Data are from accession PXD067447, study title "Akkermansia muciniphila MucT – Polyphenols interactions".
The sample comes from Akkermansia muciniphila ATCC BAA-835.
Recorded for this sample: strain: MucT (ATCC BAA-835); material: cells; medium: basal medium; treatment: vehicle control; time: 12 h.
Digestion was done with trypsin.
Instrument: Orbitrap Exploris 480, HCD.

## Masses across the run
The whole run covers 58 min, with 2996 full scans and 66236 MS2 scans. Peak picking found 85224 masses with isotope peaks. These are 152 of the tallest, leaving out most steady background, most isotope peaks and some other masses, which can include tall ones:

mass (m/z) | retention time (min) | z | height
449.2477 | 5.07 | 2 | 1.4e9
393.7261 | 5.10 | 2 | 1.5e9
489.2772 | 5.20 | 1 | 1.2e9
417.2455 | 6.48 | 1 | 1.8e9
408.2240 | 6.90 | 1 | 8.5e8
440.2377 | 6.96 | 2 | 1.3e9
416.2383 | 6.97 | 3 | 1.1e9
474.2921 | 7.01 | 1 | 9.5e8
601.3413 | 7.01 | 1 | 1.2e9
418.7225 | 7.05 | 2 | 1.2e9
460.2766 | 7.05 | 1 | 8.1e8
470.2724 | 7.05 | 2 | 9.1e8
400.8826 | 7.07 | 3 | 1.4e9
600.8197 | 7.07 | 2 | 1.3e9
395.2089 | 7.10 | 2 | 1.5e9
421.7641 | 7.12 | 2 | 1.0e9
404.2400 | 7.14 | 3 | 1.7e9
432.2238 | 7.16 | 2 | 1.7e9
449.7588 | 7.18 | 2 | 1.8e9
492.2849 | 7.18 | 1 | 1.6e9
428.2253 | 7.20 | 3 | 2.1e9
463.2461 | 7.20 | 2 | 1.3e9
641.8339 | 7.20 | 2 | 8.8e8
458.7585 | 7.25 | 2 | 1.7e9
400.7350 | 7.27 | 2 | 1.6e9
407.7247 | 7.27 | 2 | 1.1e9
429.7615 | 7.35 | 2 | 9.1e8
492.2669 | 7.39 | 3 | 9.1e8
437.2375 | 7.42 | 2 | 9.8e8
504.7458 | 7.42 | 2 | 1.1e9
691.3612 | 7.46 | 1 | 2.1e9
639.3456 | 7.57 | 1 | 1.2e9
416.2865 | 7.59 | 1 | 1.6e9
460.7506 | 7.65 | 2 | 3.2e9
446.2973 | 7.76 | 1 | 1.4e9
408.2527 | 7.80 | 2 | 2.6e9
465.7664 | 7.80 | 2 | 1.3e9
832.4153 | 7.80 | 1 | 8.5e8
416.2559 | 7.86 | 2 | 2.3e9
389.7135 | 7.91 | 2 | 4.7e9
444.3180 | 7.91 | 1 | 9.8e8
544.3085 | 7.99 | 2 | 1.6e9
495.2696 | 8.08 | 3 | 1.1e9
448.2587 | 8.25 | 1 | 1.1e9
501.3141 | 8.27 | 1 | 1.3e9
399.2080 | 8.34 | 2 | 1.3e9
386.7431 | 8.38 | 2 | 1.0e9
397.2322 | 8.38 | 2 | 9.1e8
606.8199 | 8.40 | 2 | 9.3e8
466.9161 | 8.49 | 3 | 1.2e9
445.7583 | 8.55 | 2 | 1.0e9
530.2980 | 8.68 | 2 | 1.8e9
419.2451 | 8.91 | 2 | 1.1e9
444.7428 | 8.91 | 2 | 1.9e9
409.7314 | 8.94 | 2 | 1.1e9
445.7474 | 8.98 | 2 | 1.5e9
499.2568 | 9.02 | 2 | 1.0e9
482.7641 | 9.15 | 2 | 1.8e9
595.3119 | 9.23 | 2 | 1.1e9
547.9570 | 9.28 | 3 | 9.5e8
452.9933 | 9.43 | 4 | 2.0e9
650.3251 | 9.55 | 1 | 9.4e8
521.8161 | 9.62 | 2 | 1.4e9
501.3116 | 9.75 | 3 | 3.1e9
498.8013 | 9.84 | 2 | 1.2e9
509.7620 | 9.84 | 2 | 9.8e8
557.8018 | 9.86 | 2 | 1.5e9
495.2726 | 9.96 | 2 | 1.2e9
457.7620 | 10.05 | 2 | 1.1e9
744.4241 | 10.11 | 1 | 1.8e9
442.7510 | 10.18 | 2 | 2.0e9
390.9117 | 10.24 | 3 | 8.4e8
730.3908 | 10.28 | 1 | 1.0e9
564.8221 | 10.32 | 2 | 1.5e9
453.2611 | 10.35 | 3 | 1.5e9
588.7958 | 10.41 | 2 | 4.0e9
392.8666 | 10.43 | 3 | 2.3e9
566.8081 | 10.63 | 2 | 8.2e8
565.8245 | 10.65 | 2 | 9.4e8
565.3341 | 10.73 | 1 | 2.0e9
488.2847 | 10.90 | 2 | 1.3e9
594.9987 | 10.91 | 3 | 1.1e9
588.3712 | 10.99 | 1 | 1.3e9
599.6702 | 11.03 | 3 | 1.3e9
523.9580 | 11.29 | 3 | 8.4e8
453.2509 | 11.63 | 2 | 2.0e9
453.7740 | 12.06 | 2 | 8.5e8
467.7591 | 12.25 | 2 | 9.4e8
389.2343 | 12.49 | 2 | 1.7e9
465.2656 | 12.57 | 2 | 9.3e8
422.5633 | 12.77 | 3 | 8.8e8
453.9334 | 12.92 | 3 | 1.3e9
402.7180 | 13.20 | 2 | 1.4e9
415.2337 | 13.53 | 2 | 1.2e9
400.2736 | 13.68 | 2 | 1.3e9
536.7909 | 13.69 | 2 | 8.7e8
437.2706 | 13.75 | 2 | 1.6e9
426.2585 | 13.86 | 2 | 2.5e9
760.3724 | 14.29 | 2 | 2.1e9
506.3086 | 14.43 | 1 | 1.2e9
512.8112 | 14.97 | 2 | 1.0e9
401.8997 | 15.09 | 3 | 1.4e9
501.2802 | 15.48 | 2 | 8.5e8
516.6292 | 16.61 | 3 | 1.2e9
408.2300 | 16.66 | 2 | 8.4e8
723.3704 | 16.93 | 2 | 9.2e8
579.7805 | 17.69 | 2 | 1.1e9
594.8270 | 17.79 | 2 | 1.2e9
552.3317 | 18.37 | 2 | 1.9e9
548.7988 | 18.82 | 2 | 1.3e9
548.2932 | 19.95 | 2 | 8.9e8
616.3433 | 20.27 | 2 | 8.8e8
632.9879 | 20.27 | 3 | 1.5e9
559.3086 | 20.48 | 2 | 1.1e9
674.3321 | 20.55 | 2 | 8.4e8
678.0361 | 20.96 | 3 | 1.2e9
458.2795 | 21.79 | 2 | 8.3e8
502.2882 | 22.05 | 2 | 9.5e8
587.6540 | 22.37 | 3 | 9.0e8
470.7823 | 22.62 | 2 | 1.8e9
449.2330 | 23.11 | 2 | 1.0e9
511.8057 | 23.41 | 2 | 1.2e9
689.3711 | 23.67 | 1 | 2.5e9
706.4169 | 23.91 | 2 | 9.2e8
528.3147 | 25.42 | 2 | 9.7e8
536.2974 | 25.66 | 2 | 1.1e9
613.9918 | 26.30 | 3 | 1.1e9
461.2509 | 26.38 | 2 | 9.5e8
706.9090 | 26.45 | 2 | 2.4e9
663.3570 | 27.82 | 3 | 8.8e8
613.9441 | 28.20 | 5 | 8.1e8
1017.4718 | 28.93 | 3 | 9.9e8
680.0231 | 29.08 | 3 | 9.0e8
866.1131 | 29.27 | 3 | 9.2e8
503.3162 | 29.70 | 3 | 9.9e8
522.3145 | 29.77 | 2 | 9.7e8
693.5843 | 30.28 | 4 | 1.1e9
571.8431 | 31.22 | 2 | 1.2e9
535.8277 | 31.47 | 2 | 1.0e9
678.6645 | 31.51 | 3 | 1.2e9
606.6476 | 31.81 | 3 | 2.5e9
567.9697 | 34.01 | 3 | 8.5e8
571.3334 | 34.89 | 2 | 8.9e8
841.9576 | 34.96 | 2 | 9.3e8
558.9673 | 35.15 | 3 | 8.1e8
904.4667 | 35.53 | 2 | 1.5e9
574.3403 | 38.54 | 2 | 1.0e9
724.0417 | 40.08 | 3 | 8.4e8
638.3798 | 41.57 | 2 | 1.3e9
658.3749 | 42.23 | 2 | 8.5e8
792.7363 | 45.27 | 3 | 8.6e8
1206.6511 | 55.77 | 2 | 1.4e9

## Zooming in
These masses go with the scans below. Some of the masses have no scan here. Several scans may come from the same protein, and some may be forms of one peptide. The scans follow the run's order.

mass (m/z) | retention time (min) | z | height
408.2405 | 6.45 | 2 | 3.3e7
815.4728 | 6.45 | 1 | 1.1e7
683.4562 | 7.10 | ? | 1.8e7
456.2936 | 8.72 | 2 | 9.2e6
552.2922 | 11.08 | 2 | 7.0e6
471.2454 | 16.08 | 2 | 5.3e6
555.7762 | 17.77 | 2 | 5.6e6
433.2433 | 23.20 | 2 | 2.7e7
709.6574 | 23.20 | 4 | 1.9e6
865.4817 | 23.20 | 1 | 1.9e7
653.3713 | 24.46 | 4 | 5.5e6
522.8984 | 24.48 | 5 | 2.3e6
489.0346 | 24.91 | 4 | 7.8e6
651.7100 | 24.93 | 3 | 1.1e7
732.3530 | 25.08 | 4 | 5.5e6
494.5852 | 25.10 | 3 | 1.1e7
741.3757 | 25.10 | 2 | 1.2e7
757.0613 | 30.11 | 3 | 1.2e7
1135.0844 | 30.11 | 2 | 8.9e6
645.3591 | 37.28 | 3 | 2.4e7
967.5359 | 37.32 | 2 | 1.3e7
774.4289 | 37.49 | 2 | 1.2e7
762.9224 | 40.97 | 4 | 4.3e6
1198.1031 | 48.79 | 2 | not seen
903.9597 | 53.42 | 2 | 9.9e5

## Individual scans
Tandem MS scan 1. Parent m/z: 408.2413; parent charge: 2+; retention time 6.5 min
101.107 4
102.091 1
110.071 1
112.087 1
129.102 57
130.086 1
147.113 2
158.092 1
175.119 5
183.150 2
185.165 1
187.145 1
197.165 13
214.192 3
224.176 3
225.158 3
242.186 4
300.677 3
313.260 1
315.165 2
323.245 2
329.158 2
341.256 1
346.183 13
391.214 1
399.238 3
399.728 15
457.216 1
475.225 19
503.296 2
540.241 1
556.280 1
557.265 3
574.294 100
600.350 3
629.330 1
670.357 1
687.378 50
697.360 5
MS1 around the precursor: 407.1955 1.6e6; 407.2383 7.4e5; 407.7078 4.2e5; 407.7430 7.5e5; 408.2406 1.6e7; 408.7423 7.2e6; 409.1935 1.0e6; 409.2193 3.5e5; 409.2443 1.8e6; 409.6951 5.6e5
Call: KIVEGNR, almost certain
From: Uncharacterized protein (Amuc_1663, B2UM37)
Peak labels:
- y1 +R, 175.119
- y3 +GN, 346.183
- y4 +E, 475.225
- y5 +V, 574.294
- y6 +I, 687.378
- b2 +KI, 242.186
- b3 +V, 341.256
- y1-NH3, 158.092
- y3-NH3, 329.158
- y4-H2O, 457.216
- y5-H2O, 556.280
- y5-NH3, 557.265
- y6-NH3, 670.357
- b2-H2O, 224.176
- b2-NH3, 225.158
- b3-H2O, 323.245
- a1, 101.107
- a2, 214.192
- a3, 313.260
- p-H2O^2, 399.238
- p-NH3^2, 399.728
- imm R-NH3, 112.087

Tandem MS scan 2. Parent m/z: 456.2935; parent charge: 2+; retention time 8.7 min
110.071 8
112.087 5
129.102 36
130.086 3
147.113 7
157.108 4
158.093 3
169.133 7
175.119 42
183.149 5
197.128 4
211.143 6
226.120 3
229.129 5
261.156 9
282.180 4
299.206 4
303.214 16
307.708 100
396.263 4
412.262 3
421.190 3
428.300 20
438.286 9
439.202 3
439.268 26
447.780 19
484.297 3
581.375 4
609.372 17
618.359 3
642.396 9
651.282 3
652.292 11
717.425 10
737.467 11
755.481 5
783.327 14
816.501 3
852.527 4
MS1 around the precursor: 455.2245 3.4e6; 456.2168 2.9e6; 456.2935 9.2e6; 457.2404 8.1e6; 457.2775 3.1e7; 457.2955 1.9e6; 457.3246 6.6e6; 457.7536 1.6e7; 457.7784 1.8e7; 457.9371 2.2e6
Call: RLPLEKR, highly likely
From: Peptidase M23 (Amuc_0391, B2UNB8)
Peak labels:
- y1 +R, 175.119
- y2 +K, 303.214
- y5 +PLE, 642.396
- y6 +L, 755.481
- b5, 609.372
- b6 +K, 737.467
- y1-H2O, 157.108
- y1-NH3, 158.093
- a5, 581.375
- p-NH3^2, 447.780
- imm R-NH3, 112.087

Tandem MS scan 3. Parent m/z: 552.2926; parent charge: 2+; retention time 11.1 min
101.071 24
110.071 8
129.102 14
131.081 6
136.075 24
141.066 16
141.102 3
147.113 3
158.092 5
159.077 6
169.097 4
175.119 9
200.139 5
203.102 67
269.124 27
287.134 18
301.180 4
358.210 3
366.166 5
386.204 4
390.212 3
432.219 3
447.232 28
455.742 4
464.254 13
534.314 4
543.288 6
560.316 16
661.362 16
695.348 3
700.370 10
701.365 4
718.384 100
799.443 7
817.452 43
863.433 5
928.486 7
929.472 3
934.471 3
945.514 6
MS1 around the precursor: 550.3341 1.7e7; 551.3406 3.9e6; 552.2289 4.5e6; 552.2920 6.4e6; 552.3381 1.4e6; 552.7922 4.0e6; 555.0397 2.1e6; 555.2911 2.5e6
Call: GTQVGTIGTNR, almost certain
From: Peptidase M23 (Amuc_0391, B2UNB8)
Peak labels:
- y1 +R, 175.119
- y3 +TN, 390.212
- y4 +G, 447.232
- y5 +I, 560.316
- y6 +T, 661.362
- y7 +G, 718.384
- y8 +V, 817.452
- y9 +Q, 945.514
- b2 +GT, 159.077
- b3 +Q, 287.134
- b4 +V, 386.204
- b10, 929.472
- y1-NH3, 158.092
- y7-H2O, 700.370
- y7-NH3, 701.365
- y8-H2O, 799.443
- y9-NH3, 928.486
- y9-H2O^2, 464.254
- b2-H2O, 141.066
- b3-H2O, 269.124
- a2, 131.081
- a4, 358.210
- p-H2O^2, 543.288
- imm Q, 101.071

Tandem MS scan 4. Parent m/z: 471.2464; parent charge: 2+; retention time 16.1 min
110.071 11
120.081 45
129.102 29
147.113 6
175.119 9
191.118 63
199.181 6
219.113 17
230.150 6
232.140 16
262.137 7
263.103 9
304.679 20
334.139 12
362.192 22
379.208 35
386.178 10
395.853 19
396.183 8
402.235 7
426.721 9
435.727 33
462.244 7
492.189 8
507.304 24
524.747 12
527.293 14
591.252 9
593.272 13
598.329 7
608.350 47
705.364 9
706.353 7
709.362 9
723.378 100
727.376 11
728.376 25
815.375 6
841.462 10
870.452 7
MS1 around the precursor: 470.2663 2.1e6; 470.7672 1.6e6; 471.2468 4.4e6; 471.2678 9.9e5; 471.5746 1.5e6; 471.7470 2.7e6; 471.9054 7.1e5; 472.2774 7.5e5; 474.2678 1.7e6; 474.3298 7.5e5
Call: AFDTKFGR, almost certain
From: Nitrilase/cyanide hydratase and apolipoprotein N-acyltransferase (Amuc_2118, B2UPP9)
Peak labels:
- y1 +R, 175.119
- y2 +G, 232.140
- y3 +F, 379.208
- y4 +K, 507.304
- y5 +T, 608.350
- y5^2, 304.679
- y6 +D, 723.378
- y6^2, 362.192
- y7 +F, 870.452
- y7^2, 435.727
- b2 +AF, 219.113
- b3 +D, 334.139
- y6-H2O, 705.364
- y6-NH3, 706.353
- y7-H2O^2, 426.721
- a2, 191.118
- p-H2O^2, 462.244
- TK internal, 230.150
- FD internal, 263.103
- imm F, 120.081

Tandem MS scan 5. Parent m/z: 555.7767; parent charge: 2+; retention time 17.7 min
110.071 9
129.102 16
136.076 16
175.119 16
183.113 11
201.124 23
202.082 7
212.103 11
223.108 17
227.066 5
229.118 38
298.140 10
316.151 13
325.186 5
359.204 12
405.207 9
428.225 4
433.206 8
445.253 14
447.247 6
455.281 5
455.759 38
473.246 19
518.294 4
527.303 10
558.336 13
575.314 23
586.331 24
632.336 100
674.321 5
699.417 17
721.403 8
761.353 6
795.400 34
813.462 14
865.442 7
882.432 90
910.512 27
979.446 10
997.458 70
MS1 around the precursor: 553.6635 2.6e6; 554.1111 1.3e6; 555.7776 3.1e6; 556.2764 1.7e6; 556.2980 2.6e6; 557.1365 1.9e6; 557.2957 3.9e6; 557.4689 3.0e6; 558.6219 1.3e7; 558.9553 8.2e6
Call: IDSYGGITER, almost certain
From: Nitrilase/cyanide hydratase and apolipoprotein N-acyltransferase (Amuc_2118, B2UPP9)
Peak labels:
- y1 +R, 175.119
- y3 +TE, 405.207
- y4 +I, 518.294
- y5 +G, 575.314
- y6 +G, 632.336
- y7 +Y, 795.400
- y8 +S, 882.432
- y9 +D, 997.458
- b2 +ID, 229.118
- b3 +S, 316.151
- y8-NH3^2, 433.206
- y9-H2O, 979.446
- b3-H2O, 298.140
- a2, 201.124
- imm Y, 136.076
Likely interfering peptide: SNPNLLNPSR (2+), giving b2 202.082, y3 359.204, y4 473.246, y5 586.331, y6 699.417, y7 813.462, y8 910.512

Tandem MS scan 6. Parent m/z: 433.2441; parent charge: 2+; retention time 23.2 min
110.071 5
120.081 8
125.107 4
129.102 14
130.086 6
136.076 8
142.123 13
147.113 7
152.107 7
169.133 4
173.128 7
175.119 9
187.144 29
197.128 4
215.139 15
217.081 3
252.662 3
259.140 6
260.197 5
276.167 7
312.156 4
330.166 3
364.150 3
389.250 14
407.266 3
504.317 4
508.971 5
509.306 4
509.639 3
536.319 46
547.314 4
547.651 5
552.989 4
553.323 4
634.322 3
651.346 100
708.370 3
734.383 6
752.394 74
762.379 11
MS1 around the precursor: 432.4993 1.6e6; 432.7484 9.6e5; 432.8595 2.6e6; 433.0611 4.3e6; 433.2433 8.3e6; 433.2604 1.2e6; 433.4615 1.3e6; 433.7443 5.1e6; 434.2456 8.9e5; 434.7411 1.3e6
Call: LTDFITR, almost certain
From: Peptidase M23 (Amuc_0391, B2UNB8)
Peak labels:
- y1 +R, 175.119
- y2 +T, 276.167
- y3 +I, 389.250
- y4 +F, 536.319
- y5 +D, 651.346
- y6 +T, 752.394
- b2 +LT, 215.139
- b3 +D, 330.166
- y2-NH3, 259.140
- y5-NH3, 634.322
- y6-H2O, 734.383
- b2-H2O, 197.128
- b3-H2O, 312.156
- a2, 187.144
- TD internal, 217.081
- TDF internal, 364.150
- imm F, 120.081

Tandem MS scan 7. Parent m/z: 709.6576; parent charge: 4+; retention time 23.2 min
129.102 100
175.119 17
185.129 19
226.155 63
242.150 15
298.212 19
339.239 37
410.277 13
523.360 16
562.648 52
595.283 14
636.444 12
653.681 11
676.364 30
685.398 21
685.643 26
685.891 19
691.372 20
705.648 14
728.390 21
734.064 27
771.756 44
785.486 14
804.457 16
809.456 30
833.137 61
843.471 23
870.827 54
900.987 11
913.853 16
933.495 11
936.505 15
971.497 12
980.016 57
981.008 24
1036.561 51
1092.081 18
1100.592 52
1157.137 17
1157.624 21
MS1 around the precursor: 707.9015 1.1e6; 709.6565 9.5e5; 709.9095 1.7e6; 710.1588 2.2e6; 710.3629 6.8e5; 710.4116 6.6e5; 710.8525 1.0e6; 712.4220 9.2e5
Call: PKIALIQLSADARPSVNKEKTESAIR, almost certain
From: Nitrilase/cyanide hydratase and apolipoprotein N-acyltransferase (Amuc_2118, B2UPP9)
Peak labels:
- y1 +R, 175.119
- y6, 676.364
- y7 +K, 804.457
- y8 +E, 933.495
- y15^2, 843.471
- y15^3, 562.648
- y16^2 +D, 900.987
- y17^2 +A, 936.505
- y18^2 +S, 980.016
- y18^3, 653.681
- y19^2 +L, 1036.561
- y19^3, 691.372
- y20^2 +Q, 1100.592
- y20^3, 734.064
- y21^2 +I, 1157.137
- y21^3, 771.756
- y22^3 +L, 809.456
- y23^3 +A, 833.137
- y24^3 +I, 870.827
- y25^4 +K, 685.398
- b2 +PK, 226.155
- b3 +I, 339.239
- b4 +A, 410.277
- b5 +L, 523.360
- b6 +I, 636.444
- y10-H2O, 1157.624
- y18-NH3^2, 971.497
- y20-NH3^2, 1092.081
- IA internal, 185.129
- IQ internal, 242.150
- IAL internal, 298.212
- y25^4 iso1, 685.643
- y25^4 iso2, 685.891

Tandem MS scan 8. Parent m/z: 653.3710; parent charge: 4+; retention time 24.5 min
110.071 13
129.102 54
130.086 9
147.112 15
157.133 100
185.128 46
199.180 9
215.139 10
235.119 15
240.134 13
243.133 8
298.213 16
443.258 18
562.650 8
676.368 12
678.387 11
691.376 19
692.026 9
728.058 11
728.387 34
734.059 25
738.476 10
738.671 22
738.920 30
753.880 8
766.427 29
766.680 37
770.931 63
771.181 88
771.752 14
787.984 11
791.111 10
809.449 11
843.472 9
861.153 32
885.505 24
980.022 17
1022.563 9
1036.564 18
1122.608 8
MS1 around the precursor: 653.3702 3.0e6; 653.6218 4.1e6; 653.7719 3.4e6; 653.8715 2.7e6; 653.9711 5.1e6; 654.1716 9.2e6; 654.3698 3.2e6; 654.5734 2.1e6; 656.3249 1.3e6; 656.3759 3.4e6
Compared with scan 7, the neutral mass is about 225.15 Da lighter. Recurring here: that scan's y15^2, y15^3, y18^2, y19^2, y19^3, y20^3, y21^3 and y22^3. Shifted by that mass: that scan's b4 to 185.128 (b2 here), b5 to 298.213 (b3 here).
Call: IALIQLSADARPSVNKEKTESAIR, highly likely
From: Nitrilase/cyanide hydratase and apolipoprotein N-acyltransferase (Amuc_2118, B2UPP9)
Peak labels:
- y6, 676.368
- y15^2, 843.472
- y15^3, 562.650
- y18^2 +SAD, 980.022
- y19^2 +L, 1036.564
- y19^3, 691.376
- y20^3 +Q, 734.059
- y21^3 +I, 771.752
- y22^3 +L, 809.449
- b2 +IA, 185.128
- b3 +L, 298.213
- b15-H2O^2, 766.427
- a2, 157.133

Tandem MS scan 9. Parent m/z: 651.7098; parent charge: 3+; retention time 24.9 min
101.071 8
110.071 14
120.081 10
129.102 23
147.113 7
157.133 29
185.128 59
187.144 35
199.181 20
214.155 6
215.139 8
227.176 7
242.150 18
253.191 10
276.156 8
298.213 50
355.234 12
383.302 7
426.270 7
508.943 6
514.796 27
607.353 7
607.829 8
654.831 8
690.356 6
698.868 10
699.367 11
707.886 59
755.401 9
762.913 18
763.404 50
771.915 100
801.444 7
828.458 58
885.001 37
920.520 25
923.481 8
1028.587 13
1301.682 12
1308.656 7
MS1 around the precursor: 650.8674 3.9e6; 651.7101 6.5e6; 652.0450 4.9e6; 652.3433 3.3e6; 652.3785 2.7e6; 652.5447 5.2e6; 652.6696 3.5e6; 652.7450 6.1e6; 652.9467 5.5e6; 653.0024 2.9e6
Relative to scan 8, the neutral mass is about 657.35 Da lighter. Recurring here: that scan's b2 and b3. Shifted by that mass, divided by the ion's charge: scan 8's y15^2 to 514.796 (y9^2 here), y19^2 to 707.886 (y13^2 here).
Call: IALIQLSADARPSVNKEK, almost certain
From: Nitrilase/cyanide hydratase and apolipoprotein N-acyltransferase (Amuc_2118, B2UPP9)
Peak labels:
- y1 +K, 147.113
- y2 +E, 276.156
- y7, 801.444
- y9 +AR, 1028.587
- y9^2, 514.796
- y11^2 +AD, 607.829
- y12 +S, 1301.682
- y13^2 +L, 707.886
- y14^2 +Q, 771.915
- y15^2 +I, 828.458
- y16^2 +L, 885.001
- y17^2 +A, 920.520
- b2 +IA, 185.128
- b3 +L, 298.213
- y1-H2O, 129.102
- y13-NH3^2, 699.367
- y14-H2O^2, 762.913
- y14-NH3^2, 763.404
- a2, 157.133
- LI-CO internal, 199.181
- IQ-CO internal, 214.155
- LI internal, 227.176
- IQ internal, 242.150
- LIQ internal, 355.234
- ALIQ internal, 426.270
- imm Q, 101.071

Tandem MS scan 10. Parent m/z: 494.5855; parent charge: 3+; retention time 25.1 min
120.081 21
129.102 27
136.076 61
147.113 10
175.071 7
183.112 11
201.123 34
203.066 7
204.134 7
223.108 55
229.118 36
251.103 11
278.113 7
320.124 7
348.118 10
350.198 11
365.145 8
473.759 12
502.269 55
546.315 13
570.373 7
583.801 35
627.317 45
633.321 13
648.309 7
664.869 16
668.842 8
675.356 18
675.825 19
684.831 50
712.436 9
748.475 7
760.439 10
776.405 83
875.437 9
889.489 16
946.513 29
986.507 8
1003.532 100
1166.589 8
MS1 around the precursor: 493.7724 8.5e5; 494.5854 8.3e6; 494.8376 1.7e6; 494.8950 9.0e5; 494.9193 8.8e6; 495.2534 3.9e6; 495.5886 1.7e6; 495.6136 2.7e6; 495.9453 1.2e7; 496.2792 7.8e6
Relative to scan 5, the neutral mass is about 371.20 Da heavier. Shared peaks include that scan's b2. Shifted by that mass: that scan's y1 to 546.315 (y4 here), y3 to 776.405 (y6 here), y4 to 889.489 (y7 here), y5 to 946.513 (y8 here), y6 to 1003.532 (y9 here).
Call: IDSYGGITERWGK, almost certain
From: Nitrilase/cyanide hydratase and apolipoprotein N-acyltransferase (Amuc_2118, B2UPP9)
Peak labels:
- y1 +K, 147.113
- y2 +G, 204.134
- y4 +RW, 546.315
- y5 +E, 675.356
- y6 +T, 776.405
- y7 +I, 889.489
- y8 +G, 946.513
- y8^2, 473.759
- y9 +G, 1003.532
- y9^2, 502.269
- y10 +Y, 1166.589
- y10^2, 583.801
- y11^2 +S, 627.317
- y12^2 +D, 684.831
- b2 +ID, 229.118
- y1-H2O, 129.102
- y9-NH3, 986.507
- y12-H2O^2, 675.825
- a2, 201.123
- DS-CO internal, 175.071
- DS internal, 203.066
- SY-CO internal, 223.108
- SY internal, 251.103
- YGG internal, 278.113
- SYGG internal, 365.145
- imm Y, 136.076

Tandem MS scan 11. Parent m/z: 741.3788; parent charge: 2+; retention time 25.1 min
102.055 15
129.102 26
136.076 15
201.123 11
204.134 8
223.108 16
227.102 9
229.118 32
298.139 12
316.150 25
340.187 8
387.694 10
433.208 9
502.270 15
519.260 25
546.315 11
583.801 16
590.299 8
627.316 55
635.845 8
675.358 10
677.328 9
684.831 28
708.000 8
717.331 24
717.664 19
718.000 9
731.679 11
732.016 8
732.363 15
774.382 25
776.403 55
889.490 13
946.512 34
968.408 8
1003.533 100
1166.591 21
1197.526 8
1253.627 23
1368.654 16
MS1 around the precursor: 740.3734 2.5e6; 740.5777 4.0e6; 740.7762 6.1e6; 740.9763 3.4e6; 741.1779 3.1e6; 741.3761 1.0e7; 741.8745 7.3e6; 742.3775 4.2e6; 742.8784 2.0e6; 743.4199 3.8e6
The same neutral mass as scan 10, in a different charge state and at about the same time. Shared peaks include that scan's y7, y8, y9, y9^2, y10, y10^2, y11^2 and y12^2.
Call: IDSYGGITERWGK, highly likely
From: Nitrilase/cyanide hydratase and apolipoprotein N-acyltransferase (Amuc_2118, B2UPP9)
Peak labels:
- y2 +GK, 204.134
- y4 +RW, 546.315
- y5 +E, 675.358
- y6 +T, 776.403
- y7 +I, 889.490
- y8 +G, 946.512
- y9 +G, 1003.533
- y9^2, 502.270
- y10 +Y, 1166.591
- y10^2, 583.801
- y11 +S, 1253.627
- y11^2, 627.316
- y12 +D, 1368.654
- y12^2, 684.831
- b2 +ID, 229.118
- b3 +S, 316.150
- y1-H2O, 129.102
- b3-H2O, 298.139
- a2, 201.123
- p-H2O^2, 732.363
- imm E, 102.055
- imm Y, 136.076
Likely interfering peptide: EAAPHYTDTIDPELIKPTPKPTPPNAEPSAPGSMK (5+), giving y5 519.260, y6 590.299, y7 677.328, y8 774.382

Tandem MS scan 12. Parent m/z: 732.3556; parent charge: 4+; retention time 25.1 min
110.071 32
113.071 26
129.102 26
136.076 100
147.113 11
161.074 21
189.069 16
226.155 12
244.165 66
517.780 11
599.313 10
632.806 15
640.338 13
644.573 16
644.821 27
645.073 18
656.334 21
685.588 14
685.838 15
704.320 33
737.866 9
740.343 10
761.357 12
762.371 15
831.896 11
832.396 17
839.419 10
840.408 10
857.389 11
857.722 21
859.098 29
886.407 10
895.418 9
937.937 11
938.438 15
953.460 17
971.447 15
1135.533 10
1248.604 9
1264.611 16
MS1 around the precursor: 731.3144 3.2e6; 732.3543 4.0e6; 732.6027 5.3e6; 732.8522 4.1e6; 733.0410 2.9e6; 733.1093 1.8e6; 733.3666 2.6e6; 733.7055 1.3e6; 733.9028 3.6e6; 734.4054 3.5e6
Call: GMYPAHLHVELHYNPDVNCGHQGIPK, highly likely
From: Peptidase M23 (Amuc_0391, B2UNB8)
Peak labels:
- y1 +K, 147.113
- y2 +P, 244.165
- y8, 839.419
- y9 +N, 953.460
- y12 +PDV, 1264.611
- y12^2, 632.806
- y23^3, 859.098
- y23^4, 644.573
- b2 +GM, 189.069
- b10, 1135.533
- b14^2, 831.896
- b16^2 +PD, 937.937
- b23^3, 857.389
- y1-H2O, 129.102
- y2-H2O, 226.155
- a2, 161.074
- imm H, 110.071
- imm Y, 136.076
- y23^4 iso1, 644.821
- y23^4 iso2, 645.073
- b14^2 iso1, 832.396
- b23^3 iso1, 857.722
- b16^2 iso1, 938.438

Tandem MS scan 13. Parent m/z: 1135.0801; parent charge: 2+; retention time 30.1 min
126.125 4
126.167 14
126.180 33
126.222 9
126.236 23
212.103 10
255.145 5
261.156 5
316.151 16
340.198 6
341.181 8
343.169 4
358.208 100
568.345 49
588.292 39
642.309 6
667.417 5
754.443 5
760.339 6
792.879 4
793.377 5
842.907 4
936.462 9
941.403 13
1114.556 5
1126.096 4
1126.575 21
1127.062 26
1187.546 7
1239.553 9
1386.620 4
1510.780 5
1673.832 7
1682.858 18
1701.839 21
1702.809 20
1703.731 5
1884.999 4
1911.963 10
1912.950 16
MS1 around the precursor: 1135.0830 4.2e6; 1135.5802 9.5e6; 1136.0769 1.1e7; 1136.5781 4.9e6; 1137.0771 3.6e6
Call: GREPASNNDFVSQLSVPIPNK, highly likely
From: Uncharacterized protein (Amuc_1663, B2UM37)
Peak labels:
- y2 +NK, 261.156
- y3 +P, 358.208
- y5 +PI, 568.345
- y6 +V, 667.417
- y7 +S, 754.443
- b3 +GRE, 343.169
- b9, 941.403
- b11 +FV, 1187.546
- b16, 1701.839
- b18 +PI, 1911.963
- y3-H2O, 340.198
- y3-NH3, 341.181
- b15-H2O^2, 792.879
- b15-NH3^2, 793.377
- b16-NH3^2, 842.907
- a16, 1673.832
- p-H2O^2, 1126.096
- p-NH3^2, 1126.575
- PN internal, 212.103

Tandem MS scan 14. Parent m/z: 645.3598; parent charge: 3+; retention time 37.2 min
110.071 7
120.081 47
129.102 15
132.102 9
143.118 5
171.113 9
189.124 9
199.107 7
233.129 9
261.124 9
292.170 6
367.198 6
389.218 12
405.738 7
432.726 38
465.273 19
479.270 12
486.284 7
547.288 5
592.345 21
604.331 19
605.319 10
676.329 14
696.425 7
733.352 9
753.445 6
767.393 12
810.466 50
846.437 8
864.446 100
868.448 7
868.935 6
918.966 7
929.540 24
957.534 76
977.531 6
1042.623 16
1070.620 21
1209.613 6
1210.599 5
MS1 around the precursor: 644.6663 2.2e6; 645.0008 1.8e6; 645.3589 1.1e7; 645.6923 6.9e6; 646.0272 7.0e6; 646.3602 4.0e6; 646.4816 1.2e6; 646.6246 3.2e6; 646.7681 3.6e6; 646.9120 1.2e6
Call: MVRVPIGGFLPYKGTEGL, almost certain
From: Peptidase M23 (Amuc_0391, B2UNB8)
Peak labels:
- y1 +L, 132.102
- y2 +G, 189.124
- y6, 604.331
- y7 +Y, 767.393
- y8 +P, 864.446
- y8^2, 432.726
- y9 +L, 977.531
- b4, 486.284
- b5^2 +P, 292.170
- b6 +I, 696.425
- b7 +G, 753.445
- b8 +G, 810.466
- b8^2, 405.738
- b9 +F, 957.534
- b9^2, 479.270
- b10 +L, 1070.620
- y2-H2O, 171.113
- y8-H2O, 846.437
- a9, 929.540
- a10, 1042.623
- PY-CO internal, 233.129
- PY internal, 261.124
- PYK internal, 389.218
- PYKGT internal, 547.288
- PYKGTE internal, 676.329
- imm F, 120.081

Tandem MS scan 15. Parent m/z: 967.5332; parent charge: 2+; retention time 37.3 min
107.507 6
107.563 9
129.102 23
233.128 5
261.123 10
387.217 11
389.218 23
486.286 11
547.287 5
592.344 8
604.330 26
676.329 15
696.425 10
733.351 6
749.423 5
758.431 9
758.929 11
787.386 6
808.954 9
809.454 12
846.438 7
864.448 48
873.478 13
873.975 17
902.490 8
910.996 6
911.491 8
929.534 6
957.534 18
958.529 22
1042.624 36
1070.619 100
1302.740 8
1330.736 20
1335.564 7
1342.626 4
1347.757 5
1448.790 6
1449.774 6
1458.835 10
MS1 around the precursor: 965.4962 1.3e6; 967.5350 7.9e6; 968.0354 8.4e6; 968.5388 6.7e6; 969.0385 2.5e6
The same neutral mass as scan 14, in a different charge state and at about the same time. The peaks in common include that scan's b4, b6, b9, b10, y6 and y8.
Call: MVRVPIGGFLPYKGTEGL, almost certain
From: Peptidase M23 (Amuc_0391, B2UNB8)
Peak labels:
- y6, 604.330
- y8 +PY, 864.448
- y14, 1448.790
- b3 +MVR, 387.217
- b4 +V, 486.286
- b6 +PI, 696.425
- b9 +GGF, 957.534
- b10 +L, 1070.619
- b12 +PY, 1330.736
- b13 +K, 1458.835
- b14^2 +G, 758.431
- b15^2 +T, 808.954
- b16^2 +E, 873.478
- y8-H2O, 846.438
- b14-H2O^2, 749.423
- a10, 1042.624
- a12, 1302.740
- p-H2O^2, 958.529
- PY-CO internal, 233.128
- PY internal, 261.123
- PYK internal, 389.218
- PYKGT internal, 547.287
- PYKGTE internal, 676.329
- b14^2 iso1, 758.929
- b15^2 iso1, 809.454
- b16^2 iso1, 873.975

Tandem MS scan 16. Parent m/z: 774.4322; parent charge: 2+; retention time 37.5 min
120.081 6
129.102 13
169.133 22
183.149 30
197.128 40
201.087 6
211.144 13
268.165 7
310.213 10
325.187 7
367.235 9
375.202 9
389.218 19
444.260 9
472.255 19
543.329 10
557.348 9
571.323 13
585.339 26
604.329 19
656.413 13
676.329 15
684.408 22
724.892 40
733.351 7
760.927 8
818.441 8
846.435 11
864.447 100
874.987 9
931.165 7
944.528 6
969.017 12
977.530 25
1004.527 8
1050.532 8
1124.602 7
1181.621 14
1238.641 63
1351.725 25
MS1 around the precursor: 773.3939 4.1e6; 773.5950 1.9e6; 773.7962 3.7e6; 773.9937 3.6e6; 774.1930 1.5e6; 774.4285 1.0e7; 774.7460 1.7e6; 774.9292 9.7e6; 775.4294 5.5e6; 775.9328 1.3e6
Against scan 15, the neutral mass is about 386.20 Da lighter. Recurring here: that scan's y6 and y8. Shifted by that mass: that scan's b9 to 571.323 (b6 here), b10 to 684.408 (b7 here), b12 to 944.528 (b9 here).
Call: VPIGGFLPYKGTEGL, highly likely
From: Peptidase M23 (Amuc_0391, B2UNB8)
Peak labels:
- y6, 604.329
- y8 +PY, 864.447
- y9 +L, 977.530
- y10 +F, 1124.602
- y11 +G, 1181.621
- y12 +G, 1238.641
- y13 +I, 1351.725
- y14^2 +P, 724.892
- b2 +VP, 197.128
- b3 +I, 310.213
- b4 +G, 367.235
- b6 +GF, 571.323
- b7 +L, 684.408
- b9 +PY, 944.528
- y8-H2O, 846.435
- a2, 169.133
- a6, 543.329
- a7, 656.413
- PI-CO internal, 183.149
- PI internal, 211.144
- PIG internal, 268.165
- PIGG internal, 325.187
- IGGF internal, 375.202
- PYK internal, 389.218
- PIGGF internal, 472.255
- PIGGFL internal, 585.339
- PYKGTE internal, 676.329
- imm F, 120.081

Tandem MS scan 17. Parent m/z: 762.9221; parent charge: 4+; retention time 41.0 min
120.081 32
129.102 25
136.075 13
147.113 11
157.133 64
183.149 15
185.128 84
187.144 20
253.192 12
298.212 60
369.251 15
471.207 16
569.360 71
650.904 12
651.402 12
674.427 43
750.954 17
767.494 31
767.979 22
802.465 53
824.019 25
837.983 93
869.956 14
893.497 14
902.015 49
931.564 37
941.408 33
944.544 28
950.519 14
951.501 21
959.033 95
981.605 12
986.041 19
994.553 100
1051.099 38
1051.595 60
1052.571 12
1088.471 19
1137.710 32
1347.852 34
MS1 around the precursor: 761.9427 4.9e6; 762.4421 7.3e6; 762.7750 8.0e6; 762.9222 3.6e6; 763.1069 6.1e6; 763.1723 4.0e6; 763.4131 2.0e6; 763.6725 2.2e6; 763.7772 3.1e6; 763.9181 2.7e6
Compared with scan 13, the neutral mass is about 779.51 Da heavier. Recurring here: scan 13's b9. Moved by the same mass: that scan's y3 to 1137.710 (y10 here), y5 to 1347.852 (y12 here).
Call: GREPASNNDFVSQLSVPIPNKILNLAVR, about even
From: Uncharacterized protein (Amuc_1663, B2UM37), if the peptide is right
Peak labels:
- y10, 1137.710
- y10^2, 569.360
- y12 +PI, 1347.852
- y12^2, 674.427
- y15^2 +LSV, 824.019
- y17^2 +SQ, 931.564
- b9, 941.408
- b9^2, 471.207
- b10 +F, 1088.471
- imm F, 120.081

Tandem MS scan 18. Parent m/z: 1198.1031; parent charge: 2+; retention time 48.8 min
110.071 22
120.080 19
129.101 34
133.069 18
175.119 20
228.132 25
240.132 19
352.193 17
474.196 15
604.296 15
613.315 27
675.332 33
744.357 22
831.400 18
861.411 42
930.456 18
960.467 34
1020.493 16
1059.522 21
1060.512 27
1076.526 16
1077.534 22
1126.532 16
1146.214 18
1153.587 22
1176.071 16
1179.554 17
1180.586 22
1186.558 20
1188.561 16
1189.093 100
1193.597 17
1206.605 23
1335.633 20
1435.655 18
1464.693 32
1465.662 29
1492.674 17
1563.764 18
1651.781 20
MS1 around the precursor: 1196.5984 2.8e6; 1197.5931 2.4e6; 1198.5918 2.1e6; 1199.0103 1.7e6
Call: AAVQKDMSVEEFVVWATEGAAR with an M+1 precursor, highly likely
From: Uncharacterized protein (Amuc_1663, B2UM37)
Peak labels:
- y1 +R, 175.119
- y6, 604.296
- y7 +A, 675.332
- y8 +W, 861.411
- y9 +V, 960.467
- y11 +FV, 1206.605
- y13 +EE, 1464.693
- y14 +V, 1563.764
- y20^2, 1126.532
- b6, 613.315
- b7 +M, 744.357
- b8 +S, 831.400
- b9 +V, 930.456
- b10 +E, 1059.522
- b11 +E, 1188.561
- b12 +F, 1335.633
- b4-H2O, 352.193
- p-NH3^2, 1189.093
- VQ internal, 228.132
- imm F, 120.080

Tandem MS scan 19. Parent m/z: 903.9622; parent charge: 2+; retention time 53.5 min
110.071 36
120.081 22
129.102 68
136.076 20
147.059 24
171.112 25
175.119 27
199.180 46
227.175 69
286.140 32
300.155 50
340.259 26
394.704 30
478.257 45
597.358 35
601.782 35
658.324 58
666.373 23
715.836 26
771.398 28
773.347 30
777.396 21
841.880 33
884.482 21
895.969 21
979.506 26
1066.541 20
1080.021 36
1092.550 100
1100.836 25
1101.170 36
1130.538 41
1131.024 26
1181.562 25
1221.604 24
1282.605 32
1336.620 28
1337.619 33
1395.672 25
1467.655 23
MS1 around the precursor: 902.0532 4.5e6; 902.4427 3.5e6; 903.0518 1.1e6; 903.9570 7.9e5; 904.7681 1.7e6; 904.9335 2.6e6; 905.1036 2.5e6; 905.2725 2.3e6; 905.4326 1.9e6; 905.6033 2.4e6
Call: ILLMDEPFAALDAMTR, highly likely
From: ABC transporter related (Amuc_0408, B2UND4)
Peak labels:
- y1 +R, 175.119
- y7, 777.396
- y10 +PFA, 1092.550
- y11 +E, 1221.604
- y12 +D, 1336.620
- y13 +M, 1467.655
- b2 +IL, 227.175
- b3 +L, 340.259
- a2, 199.180
- ALD internal, 300.155
- imm F, 120.081
- y12 iso1, 1337.619

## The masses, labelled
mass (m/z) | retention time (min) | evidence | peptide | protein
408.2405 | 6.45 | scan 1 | KIVEGNR | Uncharacterized protein (B2UM37)
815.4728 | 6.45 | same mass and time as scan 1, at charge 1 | KIVEGNR | Uncharacterized protein (B2UM37)
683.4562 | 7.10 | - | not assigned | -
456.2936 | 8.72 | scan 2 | RLPLEKR | Peptidase M23 (B2UNB8)
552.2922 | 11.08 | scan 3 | GTQVGTIGTNR | Peptidase M23 (B2UNB8)
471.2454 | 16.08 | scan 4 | AFDTKFGR | Nitrilase/cyanide hydratase and apolipoprotein N-acyltransferase (B2UPP9)
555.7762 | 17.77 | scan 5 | IDSYGGITER | Nitrilase/cyanide hydratase and apolipoprotein N-acyltransferase (B2UPP9)
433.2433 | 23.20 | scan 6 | LTDFITR | Peptidase M23 (B2UNB8)
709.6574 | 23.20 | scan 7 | PKIALIQLSADARPSVNKEKTESAIR | Nitrilase/cyanide hydratase and apolipoprotein N-acyltransferase (B2UPP9)
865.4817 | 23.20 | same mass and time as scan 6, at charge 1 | LTDFITR | Peptidase M23 (B2UNB8)
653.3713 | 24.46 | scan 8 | IALIQLSADARPSVNKEKTESAIR | Nitrilase/cyanide hydratase and apolipoprotein N-acyltransferase (B2UPP9)
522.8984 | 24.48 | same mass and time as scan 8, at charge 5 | IALIQLSADARPSVNKEKTESAIR | Nitrilase/cyanide hydratase and apolipoprotein N-acyltransferase (B2UPP9)
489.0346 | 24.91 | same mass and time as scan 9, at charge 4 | IALIQLSADARPSVNKEK | Nitrilase/cyanide hydratase and apolipoprotein N-acyltransferase (B2UPP9)
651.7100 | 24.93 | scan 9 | IALIQLSADARPSVNKEK | Nitrilase/cyanide hydratase and apolipoprotein N-acyltransferase (B2UPP9)
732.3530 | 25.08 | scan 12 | GMYPAHLHVELHYNPDVNCGHQGIPK | Peptidase M23 (B2UNB8)
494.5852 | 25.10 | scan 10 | IDSYGGITERWGK | Nitrilase/cyanide hydratase and apolipoprotein N-acyltransferase (B2UPP9)
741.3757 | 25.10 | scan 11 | IDSYGGITERWGK | Nitrilase/cyanide hydratase and apolipoprotein N-acyltransferase (B2UPP9)
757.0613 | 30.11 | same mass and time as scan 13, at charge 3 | GREPASNNDFVSQLSVPIPNK | Uncharacterized protein (B2UM37)
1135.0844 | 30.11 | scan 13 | GREPASNNDFVSQLSVPIPNK | Uncharacterized protein (B2UM37)
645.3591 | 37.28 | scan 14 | MVRVPIGGFLPYKGTEGL | Peptidase M23 (B2UNB8)
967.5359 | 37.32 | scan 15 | MVRVPIGGFLPYKGTEGL | Peptidase M23 (B2UNB8)
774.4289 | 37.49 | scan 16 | VPIGGFLPYKGTEGL | Peptidase M23 (B2UNB8)
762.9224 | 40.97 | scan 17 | GREPASNNDFVSQLSVPIPNKILNLAVR (uncertain) | Uncharacterized protein (B2UM37), if the peptide is right
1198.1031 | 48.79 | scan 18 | AAVQKDMSVEEFVVWATEGAAR with an M+1 precursor | Uncharacterized protein (B2UM37)
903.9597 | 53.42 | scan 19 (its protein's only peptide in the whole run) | ILLMDEPFAALDAMTR | ABC transporter related (B2UND4) (rests on one peptide)

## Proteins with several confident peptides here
- Scans 1, 13 and 18: 3 peptides of Uncharacterized protein (Amuc_1663, B2UM37). These scans cover residues 60-80 and 88-116 of its 118 residues. Scan 17 may belong here too.
- Scans 2, 3, 6, 12, 14, 15 and 16: 6 peptides of Peptidase M23 (Amuc_0391, B2UNB8). These scans cover residues 148-184, 192-198 and 201-225 of its 225 residues.
- Scans 4, 5, 7, 8, 9, 10 and 11: 6 peptides of Nitrilase/cyanide hydratase and apolipoprotein N-acyltransferase (Amuc_2118, B2UPP9). These scans cover residues 2-27, 138-145 and 273-285 of its 285 residues.